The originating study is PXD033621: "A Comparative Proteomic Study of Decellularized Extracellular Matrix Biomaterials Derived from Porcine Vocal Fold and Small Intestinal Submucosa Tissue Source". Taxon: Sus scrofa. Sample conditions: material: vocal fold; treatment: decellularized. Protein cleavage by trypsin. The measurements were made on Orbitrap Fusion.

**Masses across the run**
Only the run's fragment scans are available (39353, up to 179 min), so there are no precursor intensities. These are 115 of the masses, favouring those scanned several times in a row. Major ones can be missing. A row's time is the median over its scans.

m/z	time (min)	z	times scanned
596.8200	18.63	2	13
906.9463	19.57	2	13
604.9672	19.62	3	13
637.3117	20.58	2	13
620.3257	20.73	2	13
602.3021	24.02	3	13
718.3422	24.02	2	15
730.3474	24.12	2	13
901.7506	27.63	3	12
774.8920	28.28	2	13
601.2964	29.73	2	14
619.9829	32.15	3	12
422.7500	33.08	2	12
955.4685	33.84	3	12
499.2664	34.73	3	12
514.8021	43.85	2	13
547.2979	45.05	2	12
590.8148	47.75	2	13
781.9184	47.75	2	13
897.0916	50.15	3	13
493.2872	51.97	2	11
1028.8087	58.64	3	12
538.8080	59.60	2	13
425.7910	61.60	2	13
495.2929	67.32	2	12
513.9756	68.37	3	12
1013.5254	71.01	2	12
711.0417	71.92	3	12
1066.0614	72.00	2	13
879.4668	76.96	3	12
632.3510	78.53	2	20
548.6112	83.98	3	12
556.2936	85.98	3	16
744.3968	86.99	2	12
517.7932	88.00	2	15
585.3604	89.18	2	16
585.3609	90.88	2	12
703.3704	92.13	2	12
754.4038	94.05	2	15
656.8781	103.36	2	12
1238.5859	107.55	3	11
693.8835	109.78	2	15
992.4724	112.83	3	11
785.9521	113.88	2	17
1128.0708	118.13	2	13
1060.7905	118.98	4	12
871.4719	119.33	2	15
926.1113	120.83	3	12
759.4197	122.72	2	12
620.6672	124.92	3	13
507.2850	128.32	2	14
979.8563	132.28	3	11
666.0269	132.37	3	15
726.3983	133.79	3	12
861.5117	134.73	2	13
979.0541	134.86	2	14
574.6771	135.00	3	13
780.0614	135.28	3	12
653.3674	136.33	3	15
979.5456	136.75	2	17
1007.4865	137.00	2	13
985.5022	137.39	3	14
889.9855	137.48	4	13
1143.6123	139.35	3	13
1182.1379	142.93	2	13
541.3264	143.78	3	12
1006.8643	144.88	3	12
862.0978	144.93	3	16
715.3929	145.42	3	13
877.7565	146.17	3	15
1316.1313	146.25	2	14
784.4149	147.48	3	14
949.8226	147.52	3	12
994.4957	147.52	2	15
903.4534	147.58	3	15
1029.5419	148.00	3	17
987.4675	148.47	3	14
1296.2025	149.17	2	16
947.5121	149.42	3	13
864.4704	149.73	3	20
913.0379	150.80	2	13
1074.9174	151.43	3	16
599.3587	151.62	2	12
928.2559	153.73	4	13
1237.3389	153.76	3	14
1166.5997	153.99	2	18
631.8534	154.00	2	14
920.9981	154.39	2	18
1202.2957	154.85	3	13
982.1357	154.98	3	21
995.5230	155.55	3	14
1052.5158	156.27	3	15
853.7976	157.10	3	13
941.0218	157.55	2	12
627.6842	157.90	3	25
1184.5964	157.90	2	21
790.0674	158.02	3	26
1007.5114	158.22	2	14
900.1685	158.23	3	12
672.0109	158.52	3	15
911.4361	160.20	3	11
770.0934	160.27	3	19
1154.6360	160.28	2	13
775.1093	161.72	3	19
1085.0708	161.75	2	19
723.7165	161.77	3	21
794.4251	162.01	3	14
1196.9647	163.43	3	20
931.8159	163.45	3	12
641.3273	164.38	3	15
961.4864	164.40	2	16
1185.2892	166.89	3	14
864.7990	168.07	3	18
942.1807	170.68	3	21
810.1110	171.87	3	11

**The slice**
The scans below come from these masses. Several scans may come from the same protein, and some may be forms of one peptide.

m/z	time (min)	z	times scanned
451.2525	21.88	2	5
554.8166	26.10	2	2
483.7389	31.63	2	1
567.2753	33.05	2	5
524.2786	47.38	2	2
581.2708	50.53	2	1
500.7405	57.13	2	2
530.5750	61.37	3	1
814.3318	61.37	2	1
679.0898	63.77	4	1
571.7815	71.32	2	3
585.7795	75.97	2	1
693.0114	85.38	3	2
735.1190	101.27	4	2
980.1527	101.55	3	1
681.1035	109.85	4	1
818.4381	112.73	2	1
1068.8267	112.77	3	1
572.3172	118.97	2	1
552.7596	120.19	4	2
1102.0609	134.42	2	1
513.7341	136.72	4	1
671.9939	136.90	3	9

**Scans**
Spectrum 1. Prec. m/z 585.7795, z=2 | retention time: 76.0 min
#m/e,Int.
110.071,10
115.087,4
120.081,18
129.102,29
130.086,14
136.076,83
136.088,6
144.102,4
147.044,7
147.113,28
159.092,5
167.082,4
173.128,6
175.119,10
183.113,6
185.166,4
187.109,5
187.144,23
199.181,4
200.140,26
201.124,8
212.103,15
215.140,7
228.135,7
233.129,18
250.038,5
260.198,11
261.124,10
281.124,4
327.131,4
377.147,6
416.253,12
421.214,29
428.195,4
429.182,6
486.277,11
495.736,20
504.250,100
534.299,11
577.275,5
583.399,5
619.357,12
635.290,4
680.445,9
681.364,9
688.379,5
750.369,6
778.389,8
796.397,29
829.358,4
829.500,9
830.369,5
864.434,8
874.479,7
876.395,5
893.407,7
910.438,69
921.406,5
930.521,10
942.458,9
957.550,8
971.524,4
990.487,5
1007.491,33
Best hit: YPNS(+27.99)FIC(+58.01)LK (prob. 0.90)
Fragment matches: imm F = 120.081; y1-H2O = 129.102; y1-NH3 = 130.086; imm Y = 136.076; y1 = 147.113; int PN = 212.103; a2 = 233.129; y2 = 260.198; b2 = 261.124; int PNS(+27.99) = 327.131; int NS(+27.99)F = 377.147; y3 = 421.214; y8-NH3^2 = 495.736; y8^2 = 504.250; y4 = 534.299; y5 = 681.364; y6-H2O = 778.389; y6 = 796.397; y7-NH3 = 893.407; y7 = 910.438; y8 = 1007.491

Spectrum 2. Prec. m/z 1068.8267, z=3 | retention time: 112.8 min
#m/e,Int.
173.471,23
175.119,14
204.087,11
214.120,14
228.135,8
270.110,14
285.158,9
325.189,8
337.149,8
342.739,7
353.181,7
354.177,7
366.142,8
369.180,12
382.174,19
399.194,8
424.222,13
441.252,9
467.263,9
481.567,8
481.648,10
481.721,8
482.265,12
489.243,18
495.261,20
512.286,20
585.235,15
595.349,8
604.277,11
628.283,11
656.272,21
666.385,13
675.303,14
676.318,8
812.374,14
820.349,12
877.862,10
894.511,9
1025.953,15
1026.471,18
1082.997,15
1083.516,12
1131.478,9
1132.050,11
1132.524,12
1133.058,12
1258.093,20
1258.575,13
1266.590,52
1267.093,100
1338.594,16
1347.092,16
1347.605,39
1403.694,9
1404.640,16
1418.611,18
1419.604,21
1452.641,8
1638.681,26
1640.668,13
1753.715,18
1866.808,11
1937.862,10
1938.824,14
Best hit: AAAANLC(+58.01)PGDVILAIDGYGTESMTHADAQDR (prob. 0.99)
Fragment matches: y1 = 175.119; b3 = 214.120; int NL = 228.135; int PGD = 270.110; b4 = 285.158; int PGDV = 369.180; b5-NH3 = 382.174; b5 = 399.194; int PGDVI = 482.265; y4 = 489.243; b6-NH3 = 495.261; b6 = 512.286; int PGDVIL = 595.349; y5 = 604.277; b7-NH3 = 656.272; y6 = 675.303; y7 = 812.374; y19^2 = 1025.953; y10 = 1131.478; y21^2 = 1132.050; y24-NH3^2 = 1258.093; y24^2 = 1266.590; y24^2+i = 1267.093; y25-NH3^2 = 1338.594; y25^2 = 1347.092; y13 = 1418.611; y13+i = 1419.604; y15 = 1638.681; y16 = 1753.715; y17 = 1866.808; y18 = 1937.862

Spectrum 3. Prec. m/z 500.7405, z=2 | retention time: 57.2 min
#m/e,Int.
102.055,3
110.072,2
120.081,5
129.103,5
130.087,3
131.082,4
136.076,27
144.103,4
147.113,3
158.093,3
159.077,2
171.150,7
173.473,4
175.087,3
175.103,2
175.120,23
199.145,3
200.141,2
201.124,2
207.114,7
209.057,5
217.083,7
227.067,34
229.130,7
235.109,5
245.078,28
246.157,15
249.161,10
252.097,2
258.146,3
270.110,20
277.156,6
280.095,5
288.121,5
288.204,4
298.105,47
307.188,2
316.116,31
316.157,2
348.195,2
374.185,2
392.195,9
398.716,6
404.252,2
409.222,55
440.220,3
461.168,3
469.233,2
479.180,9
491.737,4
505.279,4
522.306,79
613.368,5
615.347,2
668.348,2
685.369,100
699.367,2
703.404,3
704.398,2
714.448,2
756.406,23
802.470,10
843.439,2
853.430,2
Best hit: (+27.99)-ESAYLYAR (prob. 0.85)
Fragment matches: imm E = 102.055; int SA-CO = 131.082; imm Y = 136.076; y1-NH3 = 158.093; int SA = 159.077; y1 = 175.120; int AY-CO = 207.114; a2 = 217.083; b2-H2O = 227.067; y2-NH3 = 229.130; int AY = 235.109; b2 = 245.078; y2 = 246.157; int YL-CO = 249.161; int YL = 277.156; a3 = 288.121; b3-H2O = 298.105; b3 = 316.116; int AYL = 348.195; y3-NH3 = 392.195; y3 = 409.222; int YLY = 440.220; b4-H2O = 461.168; b4 = 479.180; prec-H2O^2 = 491.737; y4-NH3 = 505.279; y4 = 522.306; y5-NH3 = 668.348; y5 = 685.369; y6 = 756.406; y7 = 843.439

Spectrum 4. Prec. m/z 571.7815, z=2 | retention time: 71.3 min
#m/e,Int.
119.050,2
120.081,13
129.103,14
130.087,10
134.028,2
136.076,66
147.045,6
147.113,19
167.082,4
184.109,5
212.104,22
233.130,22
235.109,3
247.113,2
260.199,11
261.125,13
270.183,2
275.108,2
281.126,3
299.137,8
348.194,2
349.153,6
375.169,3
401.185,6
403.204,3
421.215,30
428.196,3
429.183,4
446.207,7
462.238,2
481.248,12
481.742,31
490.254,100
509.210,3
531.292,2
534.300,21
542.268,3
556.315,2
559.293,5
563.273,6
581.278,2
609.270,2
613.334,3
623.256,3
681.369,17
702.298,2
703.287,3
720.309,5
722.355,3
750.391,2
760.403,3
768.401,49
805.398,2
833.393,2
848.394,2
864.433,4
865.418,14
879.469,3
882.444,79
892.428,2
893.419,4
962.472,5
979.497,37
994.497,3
Relative to scan 1, this peptide measures about 28.00 Da lighter. Shared peaks include that scan's b2, y1, y2, y3, y4 and y5. Moved by the same mass, divided by the ion's charge: that scan's y6 to 768.401, y7 to 882.444, y8 to 979.497, y8^2 to 490.254.
Best hit: YPNSFIC(+58.01)LK (prob. 0.99)
Fragment matches: imm F = 120.081; y1-H2O = 129.103; y1-NH3 = 130.087; imm Y = 136.076; y1 = 147.113; int PN-CO = 184.109; int PN = 212.104; a2 = 233.130; int SF = 235.109; int IC(+58.01)-CO = 247.113; y2 = 260.199; b2 = 261.125; int IC(+58.01) = 275.108; int PNS-H2O = 281.126; int PNS = 299.137; int SFI = 348.194; int NSF = 349.153; b3 = 375.169; y3-H2O = 403.204; y3 = 421.215; int PNSF = 446.207; int NSFI = 462.238; y8-H2O^2 = 481.248; y8-NH3^2 = 481.742; y8^2 = 490.254; int SFIC(+58.01) = 509.210; y4 = 534.300; int PNSFI = 559.293; prec-NH3^2 = 563.273; a5 = 581.278; b5 = 609.270; y5 = 681.369; int PNSFIC(+58.01) = 720.309; b6 = 722.355; y6-H2O = 750.391; y6 = 768.401; y7-H2O = 864.433; y7-NH3 = 865.418; y7 = 882.444; y8-NH3 = 962.472; y8 = 979.497

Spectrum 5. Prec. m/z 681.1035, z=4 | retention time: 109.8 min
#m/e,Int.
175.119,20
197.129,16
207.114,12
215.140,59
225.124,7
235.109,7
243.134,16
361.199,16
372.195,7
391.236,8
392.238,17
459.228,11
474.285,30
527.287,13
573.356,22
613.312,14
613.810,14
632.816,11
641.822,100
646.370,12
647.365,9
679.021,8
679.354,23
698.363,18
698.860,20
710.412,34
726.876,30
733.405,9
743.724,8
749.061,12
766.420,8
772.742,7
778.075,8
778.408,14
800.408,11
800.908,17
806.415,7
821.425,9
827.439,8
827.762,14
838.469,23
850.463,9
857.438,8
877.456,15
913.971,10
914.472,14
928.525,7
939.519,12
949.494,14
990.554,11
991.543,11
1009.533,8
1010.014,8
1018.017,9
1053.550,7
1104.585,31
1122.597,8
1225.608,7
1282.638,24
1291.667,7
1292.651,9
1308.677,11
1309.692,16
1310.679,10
Best hit: ELFSPLHALNFGIGGDNTQHVLWR (prob. 0.99)
Fragment matches: y1 = 175.119; int FS-CO = 207.114; a2 = 215.140; b2-H2O = 225.124; int FS = 235.109; b2 = 243.134; y2 = 361.199; b3-H2O = 372.195; b4-H2O = 459.228; y3 = 474.285; y8^2 = 527.287; y4 = 573.356; y10^2 = 613.312; y10^2+i = 613.810; y11-H2O^2 = 632.816; y11^2 = 641.822; int PLHALN = 646.370; y18^3 = 679.021; y12^2 = 698.363; y12^2+i = 698.860; y5 = 710.412; y13^2 = 726.876; y20^3 = 749.061; y21^3 = 778.075; y21^3+i = 778.408; y14^2 = 800.408; y14^2+i = 800.908; b7-H2O = 806.415; y6 = 838.469; y15^2 = 857.438; b8-H2O = 877.456; y16^2 = 913.971; y16^2+i = 914.472; y7 = 939.519; y17^2 = 949.494; b9-H2O = 990.554; y18^2 = 1018.017; y8 = 1053.550; b10-H2O = 1104.585; b10 = 1122.597; y10 = 1225.608; y11 = 1282.638; b12-H2O = 1308.677

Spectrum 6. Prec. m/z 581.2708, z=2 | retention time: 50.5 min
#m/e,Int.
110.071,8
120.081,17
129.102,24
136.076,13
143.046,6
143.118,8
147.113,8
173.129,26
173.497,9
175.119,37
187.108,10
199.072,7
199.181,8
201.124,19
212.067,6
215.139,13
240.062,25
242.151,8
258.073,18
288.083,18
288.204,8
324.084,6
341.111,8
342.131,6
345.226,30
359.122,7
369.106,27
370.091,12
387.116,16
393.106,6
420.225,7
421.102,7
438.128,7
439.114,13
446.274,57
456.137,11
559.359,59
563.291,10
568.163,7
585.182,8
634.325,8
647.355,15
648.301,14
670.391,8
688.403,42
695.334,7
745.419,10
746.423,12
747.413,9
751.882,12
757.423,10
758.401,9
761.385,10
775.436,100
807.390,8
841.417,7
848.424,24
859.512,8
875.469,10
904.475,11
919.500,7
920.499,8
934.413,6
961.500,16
Best hit: (+27.99)-DNESEITGIR (prob. 0.85)
Fragment matches: y1 = 175.119; int IT = 215.139; b2-H2O = 240.062; b2 = 258.073; y2 = 288.204; y3 = 345.226; a3 = 359.122; b3-H2O = 369.106; b3-NH3 = 370.091; b3 = 387.116; y4 = 446.274; b4-H2O = 456.137; y5 = 559.359; b5-H2O = 585.182; y6-H2O = 670.391; y6 = 688.403; y7-H2O = 757.423; y7-NH3 = 758.401; y7 = 775.436; y8 = 904.475

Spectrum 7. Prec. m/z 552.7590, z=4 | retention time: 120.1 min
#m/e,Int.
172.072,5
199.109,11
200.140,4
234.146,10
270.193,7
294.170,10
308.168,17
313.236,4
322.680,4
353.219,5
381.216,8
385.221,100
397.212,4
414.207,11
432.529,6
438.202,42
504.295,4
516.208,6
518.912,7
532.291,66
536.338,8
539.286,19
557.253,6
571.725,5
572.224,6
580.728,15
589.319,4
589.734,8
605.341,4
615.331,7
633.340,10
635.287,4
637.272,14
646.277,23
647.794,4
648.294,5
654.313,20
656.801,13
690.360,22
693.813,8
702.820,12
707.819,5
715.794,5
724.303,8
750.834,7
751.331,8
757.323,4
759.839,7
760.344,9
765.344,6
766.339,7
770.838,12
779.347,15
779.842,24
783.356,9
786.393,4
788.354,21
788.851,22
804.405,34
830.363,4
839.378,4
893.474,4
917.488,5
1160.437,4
Best hit: RLDFTGNLIEDIEDGTFSK with a calcium ion in place of two protons (+37.947 Da); the site is not settled (prob. 0.90)
Fragment matches: int GN = 172.072; y2 = 234.146; b2 = 270.193; b5-H2O^2 = 308.168; y3 = 381.216; b3 = 385.221; a4 = 504.295; y9-H2O^2 = 516.208; b4 = 532.291; y5 = 539.286; y10-H2O^2 = 580.728; y10^2 = 589.734; a5 = 605.341; b5-H2O = 615.331; b5 = 633.340; y11-H2O^2 = 637.272; y11^2 = 646.277; b11-H2O^2 = 647.794; b11-H2O^2+i = 648.294; y6 = 654.313; b11^2 = 656.801; b6 = 690.360; y12-H2O^2 = 693.813; y12^2 = 702.820; y13-H2O^2 = 750.834; y13-NH3^2 = 751.331; y13^2 = 759.839; y13^2+i = 760.344; y7-H2O = 765.344; y14-H2O^2 = 779.347; y14-NH3^2 = 779.842; y7 = 783.356; b7-H2O = 786.393; y14^2 = 788.354; y14^2+i = 788.851; b7 = 804.405; y15-NH3^2 = 830.363; b8 = 917.488

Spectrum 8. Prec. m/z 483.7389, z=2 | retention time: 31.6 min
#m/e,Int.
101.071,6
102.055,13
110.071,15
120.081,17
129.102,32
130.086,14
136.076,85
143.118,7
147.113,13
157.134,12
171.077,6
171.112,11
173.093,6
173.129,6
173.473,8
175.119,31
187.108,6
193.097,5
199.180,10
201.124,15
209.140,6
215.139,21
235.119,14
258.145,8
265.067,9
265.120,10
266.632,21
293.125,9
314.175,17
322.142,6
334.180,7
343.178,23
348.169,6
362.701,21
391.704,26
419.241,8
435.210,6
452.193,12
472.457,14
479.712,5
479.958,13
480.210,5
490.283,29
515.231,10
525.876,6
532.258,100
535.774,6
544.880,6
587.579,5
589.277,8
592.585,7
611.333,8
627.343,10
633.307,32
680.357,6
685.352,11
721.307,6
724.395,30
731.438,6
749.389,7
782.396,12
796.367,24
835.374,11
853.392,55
Best hit: LGYTPVC(+58.01)R (prob. 0.99)
Fragment matches: imm Y = 136.076; a2 = 143.118; b2 = 171.112; y1 = 175.119; int YT = 265.120; y4^2 = 266.632; int GYT = 322.142; b3 = 334.180; y3 = 435.210; y4-NH3 = 515.231; y4 = 532.258; y5 = 633.307; y6 = 796.367; y7-H2O = 835.374; y7 = 853.392

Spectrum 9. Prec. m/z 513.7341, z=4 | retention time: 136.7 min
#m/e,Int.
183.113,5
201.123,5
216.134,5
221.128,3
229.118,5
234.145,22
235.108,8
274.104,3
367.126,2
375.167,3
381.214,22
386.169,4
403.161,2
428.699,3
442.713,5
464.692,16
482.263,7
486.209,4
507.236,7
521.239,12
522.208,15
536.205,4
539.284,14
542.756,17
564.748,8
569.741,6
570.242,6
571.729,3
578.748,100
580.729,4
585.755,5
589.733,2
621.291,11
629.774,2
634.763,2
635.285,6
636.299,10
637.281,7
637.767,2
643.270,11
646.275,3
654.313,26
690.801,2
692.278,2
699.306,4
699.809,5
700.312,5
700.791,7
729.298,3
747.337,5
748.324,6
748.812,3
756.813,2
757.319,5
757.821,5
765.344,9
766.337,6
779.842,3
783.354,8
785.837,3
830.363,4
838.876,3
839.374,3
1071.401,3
Against scan 7, this peptide measures about 156.10 Da lighter. Recurring here: that scan's y2, y3, y5, y6, y7, y10^2 and y11^2. Moved by the same mass: that scan's b3 to 229.118 (b2 here).
Best hit: LDFTGNLIEDIEDGTFSK with a calcium ion in place of two protons (+37.947 Da); the site is not settled (prob. 0.90)
Fragment matches: a2 = 201.123; y2-H2O = 216.134; b2 = 229.118; y2 = 234.145; int DGT = 274.104; y3 = 381.214; y4 = 482.263; y5 = 539.284; y10-H2O^2 = 580.729; y10^2 = 589.733; y6-H2O = 636.299; y6-NH3 = 637.281; y11-NH3^2 = 637.767; y11^2 = 646.275; y6 = 654.313; y7-H2O = 765.344; y14-NH3^2 = 779.842; y7 = 783.354; y15-NH3^2 = 830.363; y15^2 = 838.876; y15^2+i = 839.374

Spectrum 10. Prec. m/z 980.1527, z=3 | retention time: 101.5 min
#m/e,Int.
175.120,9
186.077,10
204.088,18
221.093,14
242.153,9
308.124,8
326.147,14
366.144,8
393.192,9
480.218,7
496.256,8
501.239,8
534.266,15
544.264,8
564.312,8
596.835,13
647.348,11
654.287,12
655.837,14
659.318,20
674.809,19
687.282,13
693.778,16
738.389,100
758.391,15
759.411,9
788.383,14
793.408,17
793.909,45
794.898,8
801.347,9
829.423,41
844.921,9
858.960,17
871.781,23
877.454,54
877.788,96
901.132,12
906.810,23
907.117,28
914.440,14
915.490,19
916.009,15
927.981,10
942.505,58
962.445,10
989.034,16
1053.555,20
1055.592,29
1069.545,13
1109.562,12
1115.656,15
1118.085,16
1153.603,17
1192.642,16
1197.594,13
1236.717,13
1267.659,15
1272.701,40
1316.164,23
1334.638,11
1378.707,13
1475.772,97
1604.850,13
Best hit: YGSPGGNAQ(+0.98)EFILQPGEHIIAVYGTYR (prob. 0.50) or YGSPGGNAQ(+0.98)EFILQPGEHILAVYGTYR (prob. 0.50)
The sequence fits with Ile and with Leu.
Fragment matches for the leading candidate: y1 = 175.120; b2 = 221.093; int LQ = 242.153; b3 = 308.124; int PGGN = 326.147; y4 = 496.256; int PGEHI = 534.266; y10^2 = 596.835; y5 = 659.318; b8-NH3 = 687.282; y13^2 = 738.389; y6 = 758.391; y14-H2O^2 = 793.408; y14-NH3^2 = 793.909; y7 = 829.423; y15^2 = 858.960; y16^2 = 915.490; y8 = 942.505; y17^2 = 989.034; y18^2 = 1053.555; y9 = 1055.592; y19-NH3^2 = 1109.562; y19^2 = 1118.085; y20^2 = 1153.603; y10 = 1192.642; y23^2 = 1267.659; y24^2 = 1316.164; y12 = 1378.707; y13 = 1475.772

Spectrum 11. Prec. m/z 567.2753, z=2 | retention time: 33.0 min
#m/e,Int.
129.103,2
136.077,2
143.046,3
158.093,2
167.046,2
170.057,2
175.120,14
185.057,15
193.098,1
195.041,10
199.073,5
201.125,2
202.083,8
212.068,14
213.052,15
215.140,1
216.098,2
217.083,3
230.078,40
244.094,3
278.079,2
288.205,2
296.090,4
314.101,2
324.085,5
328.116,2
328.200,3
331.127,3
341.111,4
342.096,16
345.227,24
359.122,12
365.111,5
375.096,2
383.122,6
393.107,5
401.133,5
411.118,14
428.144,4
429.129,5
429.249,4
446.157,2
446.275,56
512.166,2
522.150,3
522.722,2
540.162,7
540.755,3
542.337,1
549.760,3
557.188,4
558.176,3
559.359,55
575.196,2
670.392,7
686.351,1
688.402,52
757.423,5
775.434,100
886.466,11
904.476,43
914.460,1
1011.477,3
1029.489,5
Against scan 6, the neutral mass is about 27.99 Da lighter. Shared peaks include scan 6's y1, y2, y3, y4, y5, y6, y7 and y8. Moved by the same mass: that scan's b2 to 230.078, b3 to 359.122.
Best hit: DNESEITGIR (prob. 0.99)
Fragment matches: y1-NH3 = 158.093; y1 = 175.120; int ES-H2O = 199.073; a2 = 202.083; b2-H2O = 212.068; b2-NH3 = 213.052; int IT = 215.140; int NE-CO = 216.098; int ES = 217.083; b2 = 230.078; int NE = 244.094; y2 = 288.205; y3-NH3 = 328.200; a3 = 331.127; b3-H2O = 341.111; b3-NH3 = 342.096; y3 = 345.227; b3 = 359.122; b4-H2O = 428.144; b4-NH3 = 429.129; y4-NH3 = 429.249; b4 = 446.157; y4 = 446.275; y5-NH3 = 542.337; b5-H2O = 557.188; b5-NH3 = 558.176; y5 = 559.359; b5 = 575.196; y6-H2O = 670.392; y6 = 688.402; y7-H2O = 757.423; y7 = 775.434; y8-H2O = 886.466; y8 = 904.476

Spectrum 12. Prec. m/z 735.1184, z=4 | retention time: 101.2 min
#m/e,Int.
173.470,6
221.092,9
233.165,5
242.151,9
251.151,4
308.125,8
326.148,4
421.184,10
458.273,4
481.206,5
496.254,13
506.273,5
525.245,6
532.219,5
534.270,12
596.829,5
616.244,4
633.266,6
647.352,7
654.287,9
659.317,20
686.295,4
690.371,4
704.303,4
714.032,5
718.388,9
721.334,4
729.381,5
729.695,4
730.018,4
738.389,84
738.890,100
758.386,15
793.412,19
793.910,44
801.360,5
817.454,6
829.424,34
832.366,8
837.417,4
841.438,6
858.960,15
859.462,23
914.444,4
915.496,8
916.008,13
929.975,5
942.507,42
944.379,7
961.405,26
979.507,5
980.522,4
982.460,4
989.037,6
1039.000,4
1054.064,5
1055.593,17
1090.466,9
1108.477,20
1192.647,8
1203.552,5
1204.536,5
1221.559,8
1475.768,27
Best hit: YGSPGGNAQEFILQPGEHIIAVYGTYR (prob. 0.50) or YGSPGGNAQEFILQPGEHILAVYGTYR (prob. 0.50)
The sequence fits with Ile and with Leu.
Fragment matches for the leading candidate: b2 = 221.092; int LQ = 242.151; int HI = 251.151; b3 = 308.125; int PGGN = 326.148; int PGEH = 421.184; y4 = 496.254; int PGGNAQ = 525.245; int PGEHI = 534.270; y10^2 = 596.829; b7-NH3 = 616.244; b7 = 633.266; int PGEHII = 647.352; y5 = 659.317; b8-H2O = 686.295; b8 = 704.303; y13-H2O^2 = 729.381; y13^2 = 738.389; y13^2+i = 738.890; y6 = 758.386; y14-H2O^2 = 793.412; y14-NH3^2 = 793.910; y7 = 829.424; b9 = 832.366; y15^2 = 858.960; y15^2+i = 859.462; y16^2 = 915.496; y8 = 942.507; b10-NH3 = 944.379; b10 = 961.405; y17-NH3^2 = 980.522; y17^2 = 989.037; y9 = 1055.593; b11-H2O = 1090.466; b11 = 1108.477; y10 = 1192.647; b12-H2O = 1203.552; b12-NH3 = 1204.536; b12 = 1221.559; y13 = 1475.768

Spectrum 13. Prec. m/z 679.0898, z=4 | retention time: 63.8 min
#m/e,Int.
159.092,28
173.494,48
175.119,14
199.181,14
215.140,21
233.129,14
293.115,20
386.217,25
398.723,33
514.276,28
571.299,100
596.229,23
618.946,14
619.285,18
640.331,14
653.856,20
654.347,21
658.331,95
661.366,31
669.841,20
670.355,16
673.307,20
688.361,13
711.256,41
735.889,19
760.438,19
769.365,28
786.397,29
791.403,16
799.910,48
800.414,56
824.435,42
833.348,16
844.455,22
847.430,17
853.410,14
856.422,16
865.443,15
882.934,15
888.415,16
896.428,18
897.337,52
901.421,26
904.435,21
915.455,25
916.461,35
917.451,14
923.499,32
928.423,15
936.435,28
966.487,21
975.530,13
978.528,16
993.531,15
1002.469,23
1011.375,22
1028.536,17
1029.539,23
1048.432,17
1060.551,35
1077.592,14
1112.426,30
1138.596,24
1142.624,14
Best hit: EEIHKDLLVTGAYEITDQSGGAGGPR (prob. 0.99)
Fragment matches: y1 = 175.119; y4 = 386.217; y6 = 514.276; y7 = 571.299; y8-H2O = 640.331; b12^2 = 653.856; y8 = 658.331; y9-NH3 = 769.365; y9 = 786.397; b14-NH3^2 = 791.403; b14^2 = 799.910; b14^2+i = 800.414; b7-H2O = 847.430; b7 = 865.443; y10 = 901.421; y19-NH3^2 = 916.461; b8 = 978.528; y11 = 1002.469; b18^2 = 1028.536; b9 = 1077.592

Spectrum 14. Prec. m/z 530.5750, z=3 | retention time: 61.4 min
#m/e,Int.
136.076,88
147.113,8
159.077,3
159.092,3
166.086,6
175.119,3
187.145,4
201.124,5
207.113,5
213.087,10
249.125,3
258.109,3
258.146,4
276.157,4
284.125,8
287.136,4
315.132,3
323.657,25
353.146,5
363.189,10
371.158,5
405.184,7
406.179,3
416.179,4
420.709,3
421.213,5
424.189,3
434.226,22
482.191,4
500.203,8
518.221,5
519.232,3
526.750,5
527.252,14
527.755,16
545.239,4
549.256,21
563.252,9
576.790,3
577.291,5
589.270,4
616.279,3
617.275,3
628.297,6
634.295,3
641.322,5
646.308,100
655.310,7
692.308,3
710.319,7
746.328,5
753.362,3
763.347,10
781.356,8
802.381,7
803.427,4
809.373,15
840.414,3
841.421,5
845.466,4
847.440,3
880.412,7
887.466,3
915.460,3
Best hit: TGQEFFAYPDASEK (prob. 0.99)
Fragment matches: imm Y = 136.076; y1 = 147.113; b2 = 159.077; int PD = 213.087; int QE = 258.109; y2-H2O = 258.146; y2 = 276.157; int PDA = 284.125; b3 = 287.136; int GQE = 315.132; y6^2 = 323.657; y3 = 363.189; int PDAS = 371.158; int EFF-H2O = 406.179; b4 = 416.179; int EFF = 424.189; y4 = 434.226; int PDASE = 500.203; b5-H2O = 545.239; y5 = 549.256; b5 = 563.252; y6-H2O = 628.297; y6 = 646.308; b6-H2O = 692.308; b6 = 710.319; a7 = 753.362; b7-H2O = 763.347; b7 = 781.356; y7 = 809.373; y8 = 880.412

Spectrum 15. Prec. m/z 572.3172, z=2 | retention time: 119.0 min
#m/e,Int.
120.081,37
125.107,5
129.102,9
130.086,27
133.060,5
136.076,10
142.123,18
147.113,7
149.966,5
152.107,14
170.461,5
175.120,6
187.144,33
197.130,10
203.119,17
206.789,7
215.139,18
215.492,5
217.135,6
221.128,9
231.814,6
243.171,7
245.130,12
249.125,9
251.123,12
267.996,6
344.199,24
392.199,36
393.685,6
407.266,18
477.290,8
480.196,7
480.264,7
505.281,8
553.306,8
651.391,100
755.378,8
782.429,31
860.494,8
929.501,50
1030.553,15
Best hit: LTFMPFFLK (prob. 0.99)
Fragment matches: imm F = 120.081; y1-H2O = 129.102; y1-NH3 = 130.086; y1 = 147.113; a2 = 187.144; b2-H2O = 197.130; b2 = 215.139; int PF-CO = 217.135; int TF-CO = 221.128; y2-NH3 = 243.171; int PF = 245.130; int TF = 249.125; b3-H2O = 344.199; int PFF = 392.199; y3 = 407.266; int PFFL = 505.281; y5 = 651.391; y6 = 782.429; y7 = 929.501; y8 = 1030.553

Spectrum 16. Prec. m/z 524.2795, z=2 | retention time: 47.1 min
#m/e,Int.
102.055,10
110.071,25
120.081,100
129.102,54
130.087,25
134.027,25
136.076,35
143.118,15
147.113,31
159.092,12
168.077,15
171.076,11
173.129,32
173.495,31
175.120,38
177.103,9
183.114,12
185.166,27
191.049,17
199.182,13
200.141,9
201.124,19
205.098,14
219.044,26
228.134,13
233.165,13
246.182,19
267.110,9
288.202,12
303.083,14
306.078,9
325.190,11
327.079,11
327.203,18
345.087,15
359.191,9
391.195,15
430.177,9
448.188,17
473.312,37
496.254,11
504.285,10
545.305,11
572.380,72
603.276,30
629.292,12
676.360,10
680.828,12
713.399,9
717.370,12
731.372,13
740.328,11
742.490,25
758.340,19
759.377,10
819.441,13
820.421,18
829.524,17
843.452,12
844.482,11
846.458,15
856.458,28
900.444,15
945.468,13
Best hit: C(+58.01)GSGIVGAVVK (prob. 0.99)
Fragment matches: y1-H2O = 129.102; y1-NH3 = 130.087; a1 = 134.027; y1 = 147.113; a2 = 191.049; b2 = 219.044; int VGA = 228.134; y2 = 246.182; b3 = 306.078; int GIVG = 327.203; b4-H2O = 345.087; y5 = 473.312; y6 = 572.380; y8 = 742.490; y9 = 829.524

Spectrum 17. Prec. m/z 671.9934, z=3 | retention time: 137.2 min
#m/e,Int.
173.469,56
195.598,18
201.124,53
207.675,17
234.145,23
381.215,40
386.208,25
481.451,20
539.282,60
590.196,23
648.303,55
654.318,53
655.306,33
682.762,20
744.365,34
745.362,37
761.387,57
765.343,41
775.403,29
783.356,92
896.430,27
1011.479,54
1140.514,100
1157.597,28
Against scan 9, this peptide measures about 37.95 Da lighter. Recurring here: scan 9's y2, y3, y5, y6 and y7.
Best hit: LDFTGNLIEDIEDGTFSK (prob. 0.99)
Fragment matches: a2 = 201.124; y2 = 234.145; y3 = 381.215; int TGNL = 386.208; y5 = 539.282; b6 = 648.303; y6 = 654.318; b7-NH3 = 744.365; b7 = 761.387; y7-H2O = 765.343; y7 = 783.356; y8 = 896.430; y9 = 1011.479; y10 = 1140.514

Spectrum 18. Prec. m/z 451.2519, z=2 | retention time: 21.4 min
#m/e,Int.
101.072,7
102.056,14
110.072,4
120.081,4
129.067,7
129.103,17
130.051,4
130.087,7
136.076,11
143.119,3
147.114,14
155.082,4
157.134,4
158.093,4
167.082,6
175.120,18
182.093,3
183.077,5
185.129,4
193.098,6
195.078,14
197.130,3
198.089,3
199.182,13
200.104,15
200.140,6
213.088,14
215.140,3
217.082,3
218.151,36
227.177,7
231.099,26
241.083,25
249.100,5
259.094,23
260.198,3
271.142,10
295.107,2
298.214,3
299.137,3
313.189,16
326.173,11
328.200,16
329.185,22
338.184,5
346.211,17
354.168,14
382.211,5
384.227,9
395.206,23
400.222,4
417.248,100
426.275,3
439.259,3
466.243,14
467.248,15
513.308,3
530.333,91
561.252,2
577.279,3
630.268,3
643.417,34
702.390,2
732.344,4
Best hit: EEILAQAK (prob. 0.99)
Fragment matches: imm Q = 101.072; a1 = 102.056; y1-H2O = 129.103; y1-NH3 = 130.087; y1 = 147.114; int LA-CO = 157.134; int LA = 185.129; int IL-CO = 199.182; int AQ = 200.104; y2-H2O = 200.140; y2 = 218.151; int IL = 227.177; a2 = 231.099; b2-H2O = 241.083; b2 = 259.094; int AQA = 271.142; int ILA = 298.214; int LAQ = 313.189; y3-H2O = 328.200; y3-NH3 = 329.185; y3 = 346.211; b3-H2O = 354.168; int LAQA = 384.227; y4-NH3 = 400.222; y4 = 417.248; int ILAQ = 426.275; b4-H2O = 467.248; y5-NH3 = 513.308; y5 = 530.333; y6 = 643.417

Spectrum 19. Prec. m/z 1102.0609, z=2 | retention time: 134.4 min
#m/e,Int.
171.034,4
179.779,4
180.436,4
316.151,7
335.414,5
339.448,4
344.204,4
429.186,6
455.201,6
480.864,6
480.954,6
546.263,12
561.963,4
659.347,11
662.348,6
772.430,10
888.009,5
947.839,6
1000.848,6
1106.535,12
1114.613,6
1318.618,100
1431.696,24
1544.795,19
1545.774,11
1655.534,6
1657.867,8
Best hit: DLSMVILLPDSIEDESTGLR (prob. 0.90)
Fragment matches: b3 = 316.151; int MVI = 344.204; b4-H2O = 429.186; b5 = 546.263; b6 = 659.347; y6 = 662.348; b7 = 772.430; y10 = 1106.535; y12 = 1318.618; y13 = 1431.696; y14 = 1544.795; y15 = 1657.867

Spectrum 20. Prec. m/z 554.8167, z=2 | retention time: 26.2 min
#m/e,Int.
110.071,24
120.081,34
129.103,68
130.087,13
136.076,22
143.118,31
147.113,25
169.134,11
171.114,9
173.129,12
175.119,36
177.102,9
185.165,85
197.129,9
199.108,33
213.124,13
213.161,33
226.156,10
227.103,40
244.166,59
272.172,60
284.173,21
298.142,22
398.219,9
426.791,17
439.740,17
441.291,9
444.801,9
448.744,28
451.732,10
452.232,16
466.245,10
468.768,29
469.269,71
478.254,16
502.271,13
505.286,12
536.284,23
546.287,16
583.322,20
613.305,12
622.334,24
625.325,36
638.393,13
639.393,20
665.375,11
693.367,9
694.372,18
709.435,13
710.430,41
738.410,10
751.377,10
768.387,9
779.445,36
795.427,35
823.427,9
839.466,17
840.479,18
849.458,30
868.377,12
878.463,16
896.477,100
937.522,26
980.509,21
Best hit: VLTGLFGHHK (prob. 0.99)
Fragment matches: imm H = 110.071; imm F = 120.081; y1-H2O = 129.103; y1-NH3 = 130.087; y1 = 147.113; a2 = 185.165; b2 = 213.161; y2 = 284.173; y7^2 = 398.219; y8-H2O^2 = 439.740; y8^2 = 448.744; y4 = 478.254; y9^2 = 505.286; y5 = 625.325; y6 = 738.410; y7 = 795.427; y8-H2O = 878.463; y8 = 896.477

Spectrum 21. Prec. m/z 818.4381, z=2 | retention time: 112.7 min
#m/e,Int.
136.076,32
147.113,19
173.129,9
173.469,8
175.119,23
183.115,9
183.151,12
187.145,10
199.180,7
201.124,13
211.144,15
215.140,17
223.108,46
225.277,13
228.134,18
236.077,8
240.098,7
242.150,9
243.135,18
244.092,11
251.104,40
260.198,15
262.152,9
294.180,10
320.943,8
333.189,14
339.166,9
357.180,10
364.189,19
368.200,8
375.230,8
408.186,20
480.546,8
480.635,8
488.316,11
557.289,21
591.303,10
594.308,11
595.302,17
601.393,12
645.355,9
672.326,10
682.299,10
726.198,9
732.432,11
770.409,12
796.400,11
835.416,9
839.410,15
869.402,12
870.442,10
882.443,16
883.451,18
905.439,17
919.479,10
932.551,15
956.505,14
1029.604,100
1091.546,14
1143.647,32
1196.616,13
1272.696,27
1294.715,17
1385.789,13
Best hit: SYLENPSLMLLDLK (prob. 0.99)
Fragment matches: imm Y = 136.076; y1 = 147.113; int SL-CO = 173.129; int SL-H2O = 183.115; int SL = 201.124; int LE-CO = 215.140; a2 = 223.108; int LE = 243.135; int EN = 244.092; b2 = 251.104; y2 = 260.198; int LEN-H2O = 339.166; int LEN = 357.180; b3 = 364.189; y3 = 375.230; y4 = 488.316; y5 = 601.393; y6 = 732.432; y8 = 932.551; y9 = 1029.604; y10 = 1143.647; y11 = 1272.696; y12 = 1385.789

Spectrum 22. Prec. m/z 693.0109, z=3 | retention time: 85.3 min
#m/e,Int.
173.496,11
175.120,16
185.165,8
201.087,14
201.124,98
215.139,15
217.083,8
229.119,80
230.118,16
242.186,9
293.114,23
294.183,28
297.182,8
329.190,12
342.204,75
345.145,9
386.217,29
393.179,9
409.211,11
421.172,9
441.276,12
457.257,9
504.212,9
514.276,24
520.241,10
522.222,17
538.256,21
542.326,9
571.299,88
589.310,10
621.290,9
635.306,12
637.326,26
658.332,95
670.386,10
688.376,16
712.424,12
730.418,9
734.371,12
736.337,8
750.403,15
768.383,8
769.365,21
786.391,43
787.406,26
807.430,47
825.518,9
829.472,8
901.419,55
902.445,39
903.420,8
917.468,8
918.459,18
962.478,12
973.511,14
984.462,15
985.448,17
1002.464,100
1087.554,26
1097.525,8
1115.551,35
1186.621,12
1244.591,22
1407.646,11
Compared with scan 13, this peptide measures about 636.32 Da lighter. The peaks in common include that scan's y1, y4, y6, y7, y8, y9, y10 and y11. Moved by the same mass: that scan's b7 to 229.119 (b2 here), b8 to 342.204 (b3 here), b9 to 441.276 (b4 here).
Best hit: DLLVTGAYEITDQSGGAGGPR (prob. 0.99)
Fragment matches: y1 = 175.120; a2 = 201.124; int IT = 215.139; int TD = 217.083; b2 = 229.119; int YE = 293.114; y3 = 329.190; b3 = 342.204; int TDQ = 345.145; y4 = 386.217; int TGAY = 393.179; int GAYE = 421.172; b4 = 441.276; y5 = 457.257; y6 = 514.276; b5 = 542.326; y7 = 571.299; y8 = 658.332; b7 = 670.386; y9-H2O = 768.383; y9-NH3 = 769.365; y9 = 786.391; y10 = 901.419; b9 = 962.478; y11-H2O = 984.462; y11-NH3 = 985.448; y11 = 1002.464; y12-H2O = 1097.525; y12 = 1115.551; y13 = 1244.591; y14 = 1407.646

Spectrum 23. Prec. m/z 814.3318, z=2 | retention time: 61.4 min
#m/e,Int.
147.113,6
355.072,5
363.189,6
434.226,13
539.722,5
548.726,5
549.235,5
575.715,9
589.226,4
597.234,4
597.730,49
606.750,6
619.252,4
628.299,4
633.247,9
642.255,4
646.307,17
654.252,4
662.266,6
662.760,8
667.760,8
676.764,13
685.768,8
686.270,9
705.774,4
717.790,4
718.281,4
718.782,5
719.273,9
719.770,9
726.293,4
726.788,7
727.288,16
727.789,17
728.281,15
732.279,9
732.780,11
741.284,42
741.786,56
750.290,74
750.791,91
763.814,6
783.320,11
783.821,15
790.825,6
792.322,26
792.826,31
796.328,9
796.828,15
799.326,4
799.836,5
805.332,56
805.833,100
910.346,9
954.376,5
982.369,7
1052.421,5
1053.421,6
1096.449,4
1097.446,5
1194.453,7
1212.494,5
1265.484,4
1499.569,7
Best hit: not identified

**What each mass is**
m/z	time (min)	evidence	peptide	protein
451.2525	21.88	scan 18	EEILAQAK	Myosin-9 (A0A480QL86)
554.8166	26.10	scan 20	VLTGLFGHHK	ZG16B
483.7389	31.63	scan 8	LGYTPVC(+58.01)R	PAFAH1B3
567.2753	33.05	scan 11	DNESEITGIR	ZG16B
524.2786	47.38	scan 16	C(+58.01)GSGIVGAVVK	PDLIM3
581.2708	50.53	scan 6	(+27.99)-DNESEITGIR	ZG16B
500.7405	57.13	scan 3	(+27.99)-ESAYLYAR	OGN
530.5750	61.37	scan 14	TGQEFFAYPDASEK	ZG16B
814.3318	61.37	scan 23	unknown	-
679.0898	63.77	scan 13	EEIHKDLLVTGAYEITDQSGGAGGPR	GOLD domain-containing protein (A0A8D1F049)
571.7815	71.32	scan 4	YPNSFIC(+58.01)LK	OGN
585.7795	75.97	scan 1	YPNS(+27.99)FIC(+58.01)LK	OGN
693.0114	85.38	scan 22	DLLVTGAYEITDQSGGAGGPR	GOLD domain-containing protein (A0A8D1F049)
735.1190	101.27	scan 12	YGSPGGNAQEFILQPGEHIIAVYGTYR (I or L uncertain)	ZG16B
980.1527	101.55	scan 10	YGSPGGNAQ(+0.98)EFILQPGEHIIAVYGTYR (I or L uncertain)	ZG16B
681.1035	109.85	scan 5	ELFSPLHALNFGIGGDNTQHVLWR	PAFAH1B3
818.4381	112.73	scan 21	SYLENPSLMLLDLK	DBT
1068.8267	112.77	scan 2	AAAANLC(+58.01)PGDVILAIDGYGTESMTHADAQDR	PDLIM3
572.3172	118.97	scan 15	LTFMPFFLK	DBT
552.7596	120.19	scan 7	RLDFTGNLIEDIEDGTFSK and a calcium ion in place of two protons (+37.947 Da), position not fixed by the fragments	OGN
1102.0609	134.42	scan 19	DLSMVILLPDSIEDESTGLR	SERPINB1
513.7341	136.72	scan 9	LDFTGNLIEDIEDGTFSK + a calcium ion in place of two protons (+37.947 Da) (site open)	OGN
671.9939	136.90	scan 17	LDFTGNLIEDIEDGTFSK	OGN

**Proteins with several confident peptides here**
- Scans 1, 3, 4, 7, 9 and 17: 4 peptides of Mimecan (OGN, A0A8D0X3E2). These scans cover residues 120-127, 147-165 and 282-290 of its 298 residues.
- Scans 2 and 16: 2 peptides of PDZ and LIM domain protein 3 (PDLIM3, Q6QGC0). These scans cover residues 38-68 and 298-308 of its 365 residues.
- Scans 5 and 8: 2 peptides of Platelet-activating factor acetylhydrolase IB subunit alpha1 (PAFAH1B3, F1RGI2). These scans cover residues 96-119 and 235-242 of its 268 residues.
- Scans 6, 10, 11, 12, 14 and 20: 4 peptides of Zymogen granule protein 16B (ZG16B, A0A4X1VVM5). These scans cover residues 34-43, 67-93 and 115-138 of its 169 residues.
- Scans 13 and 22: 2 peptides of GOLD domain-containing protein (A0A8D1F049). These scans cover residues 46-71 of its 232 residues.
- Scans 15 and 21: 2 peptides of Dihydrolipoamide acetyltransferase component of pyruvate dehydrogenase complex (DBT, A0A5G2QFH7). These scans cover residues 552-560 and 716-729 of its 729 residues.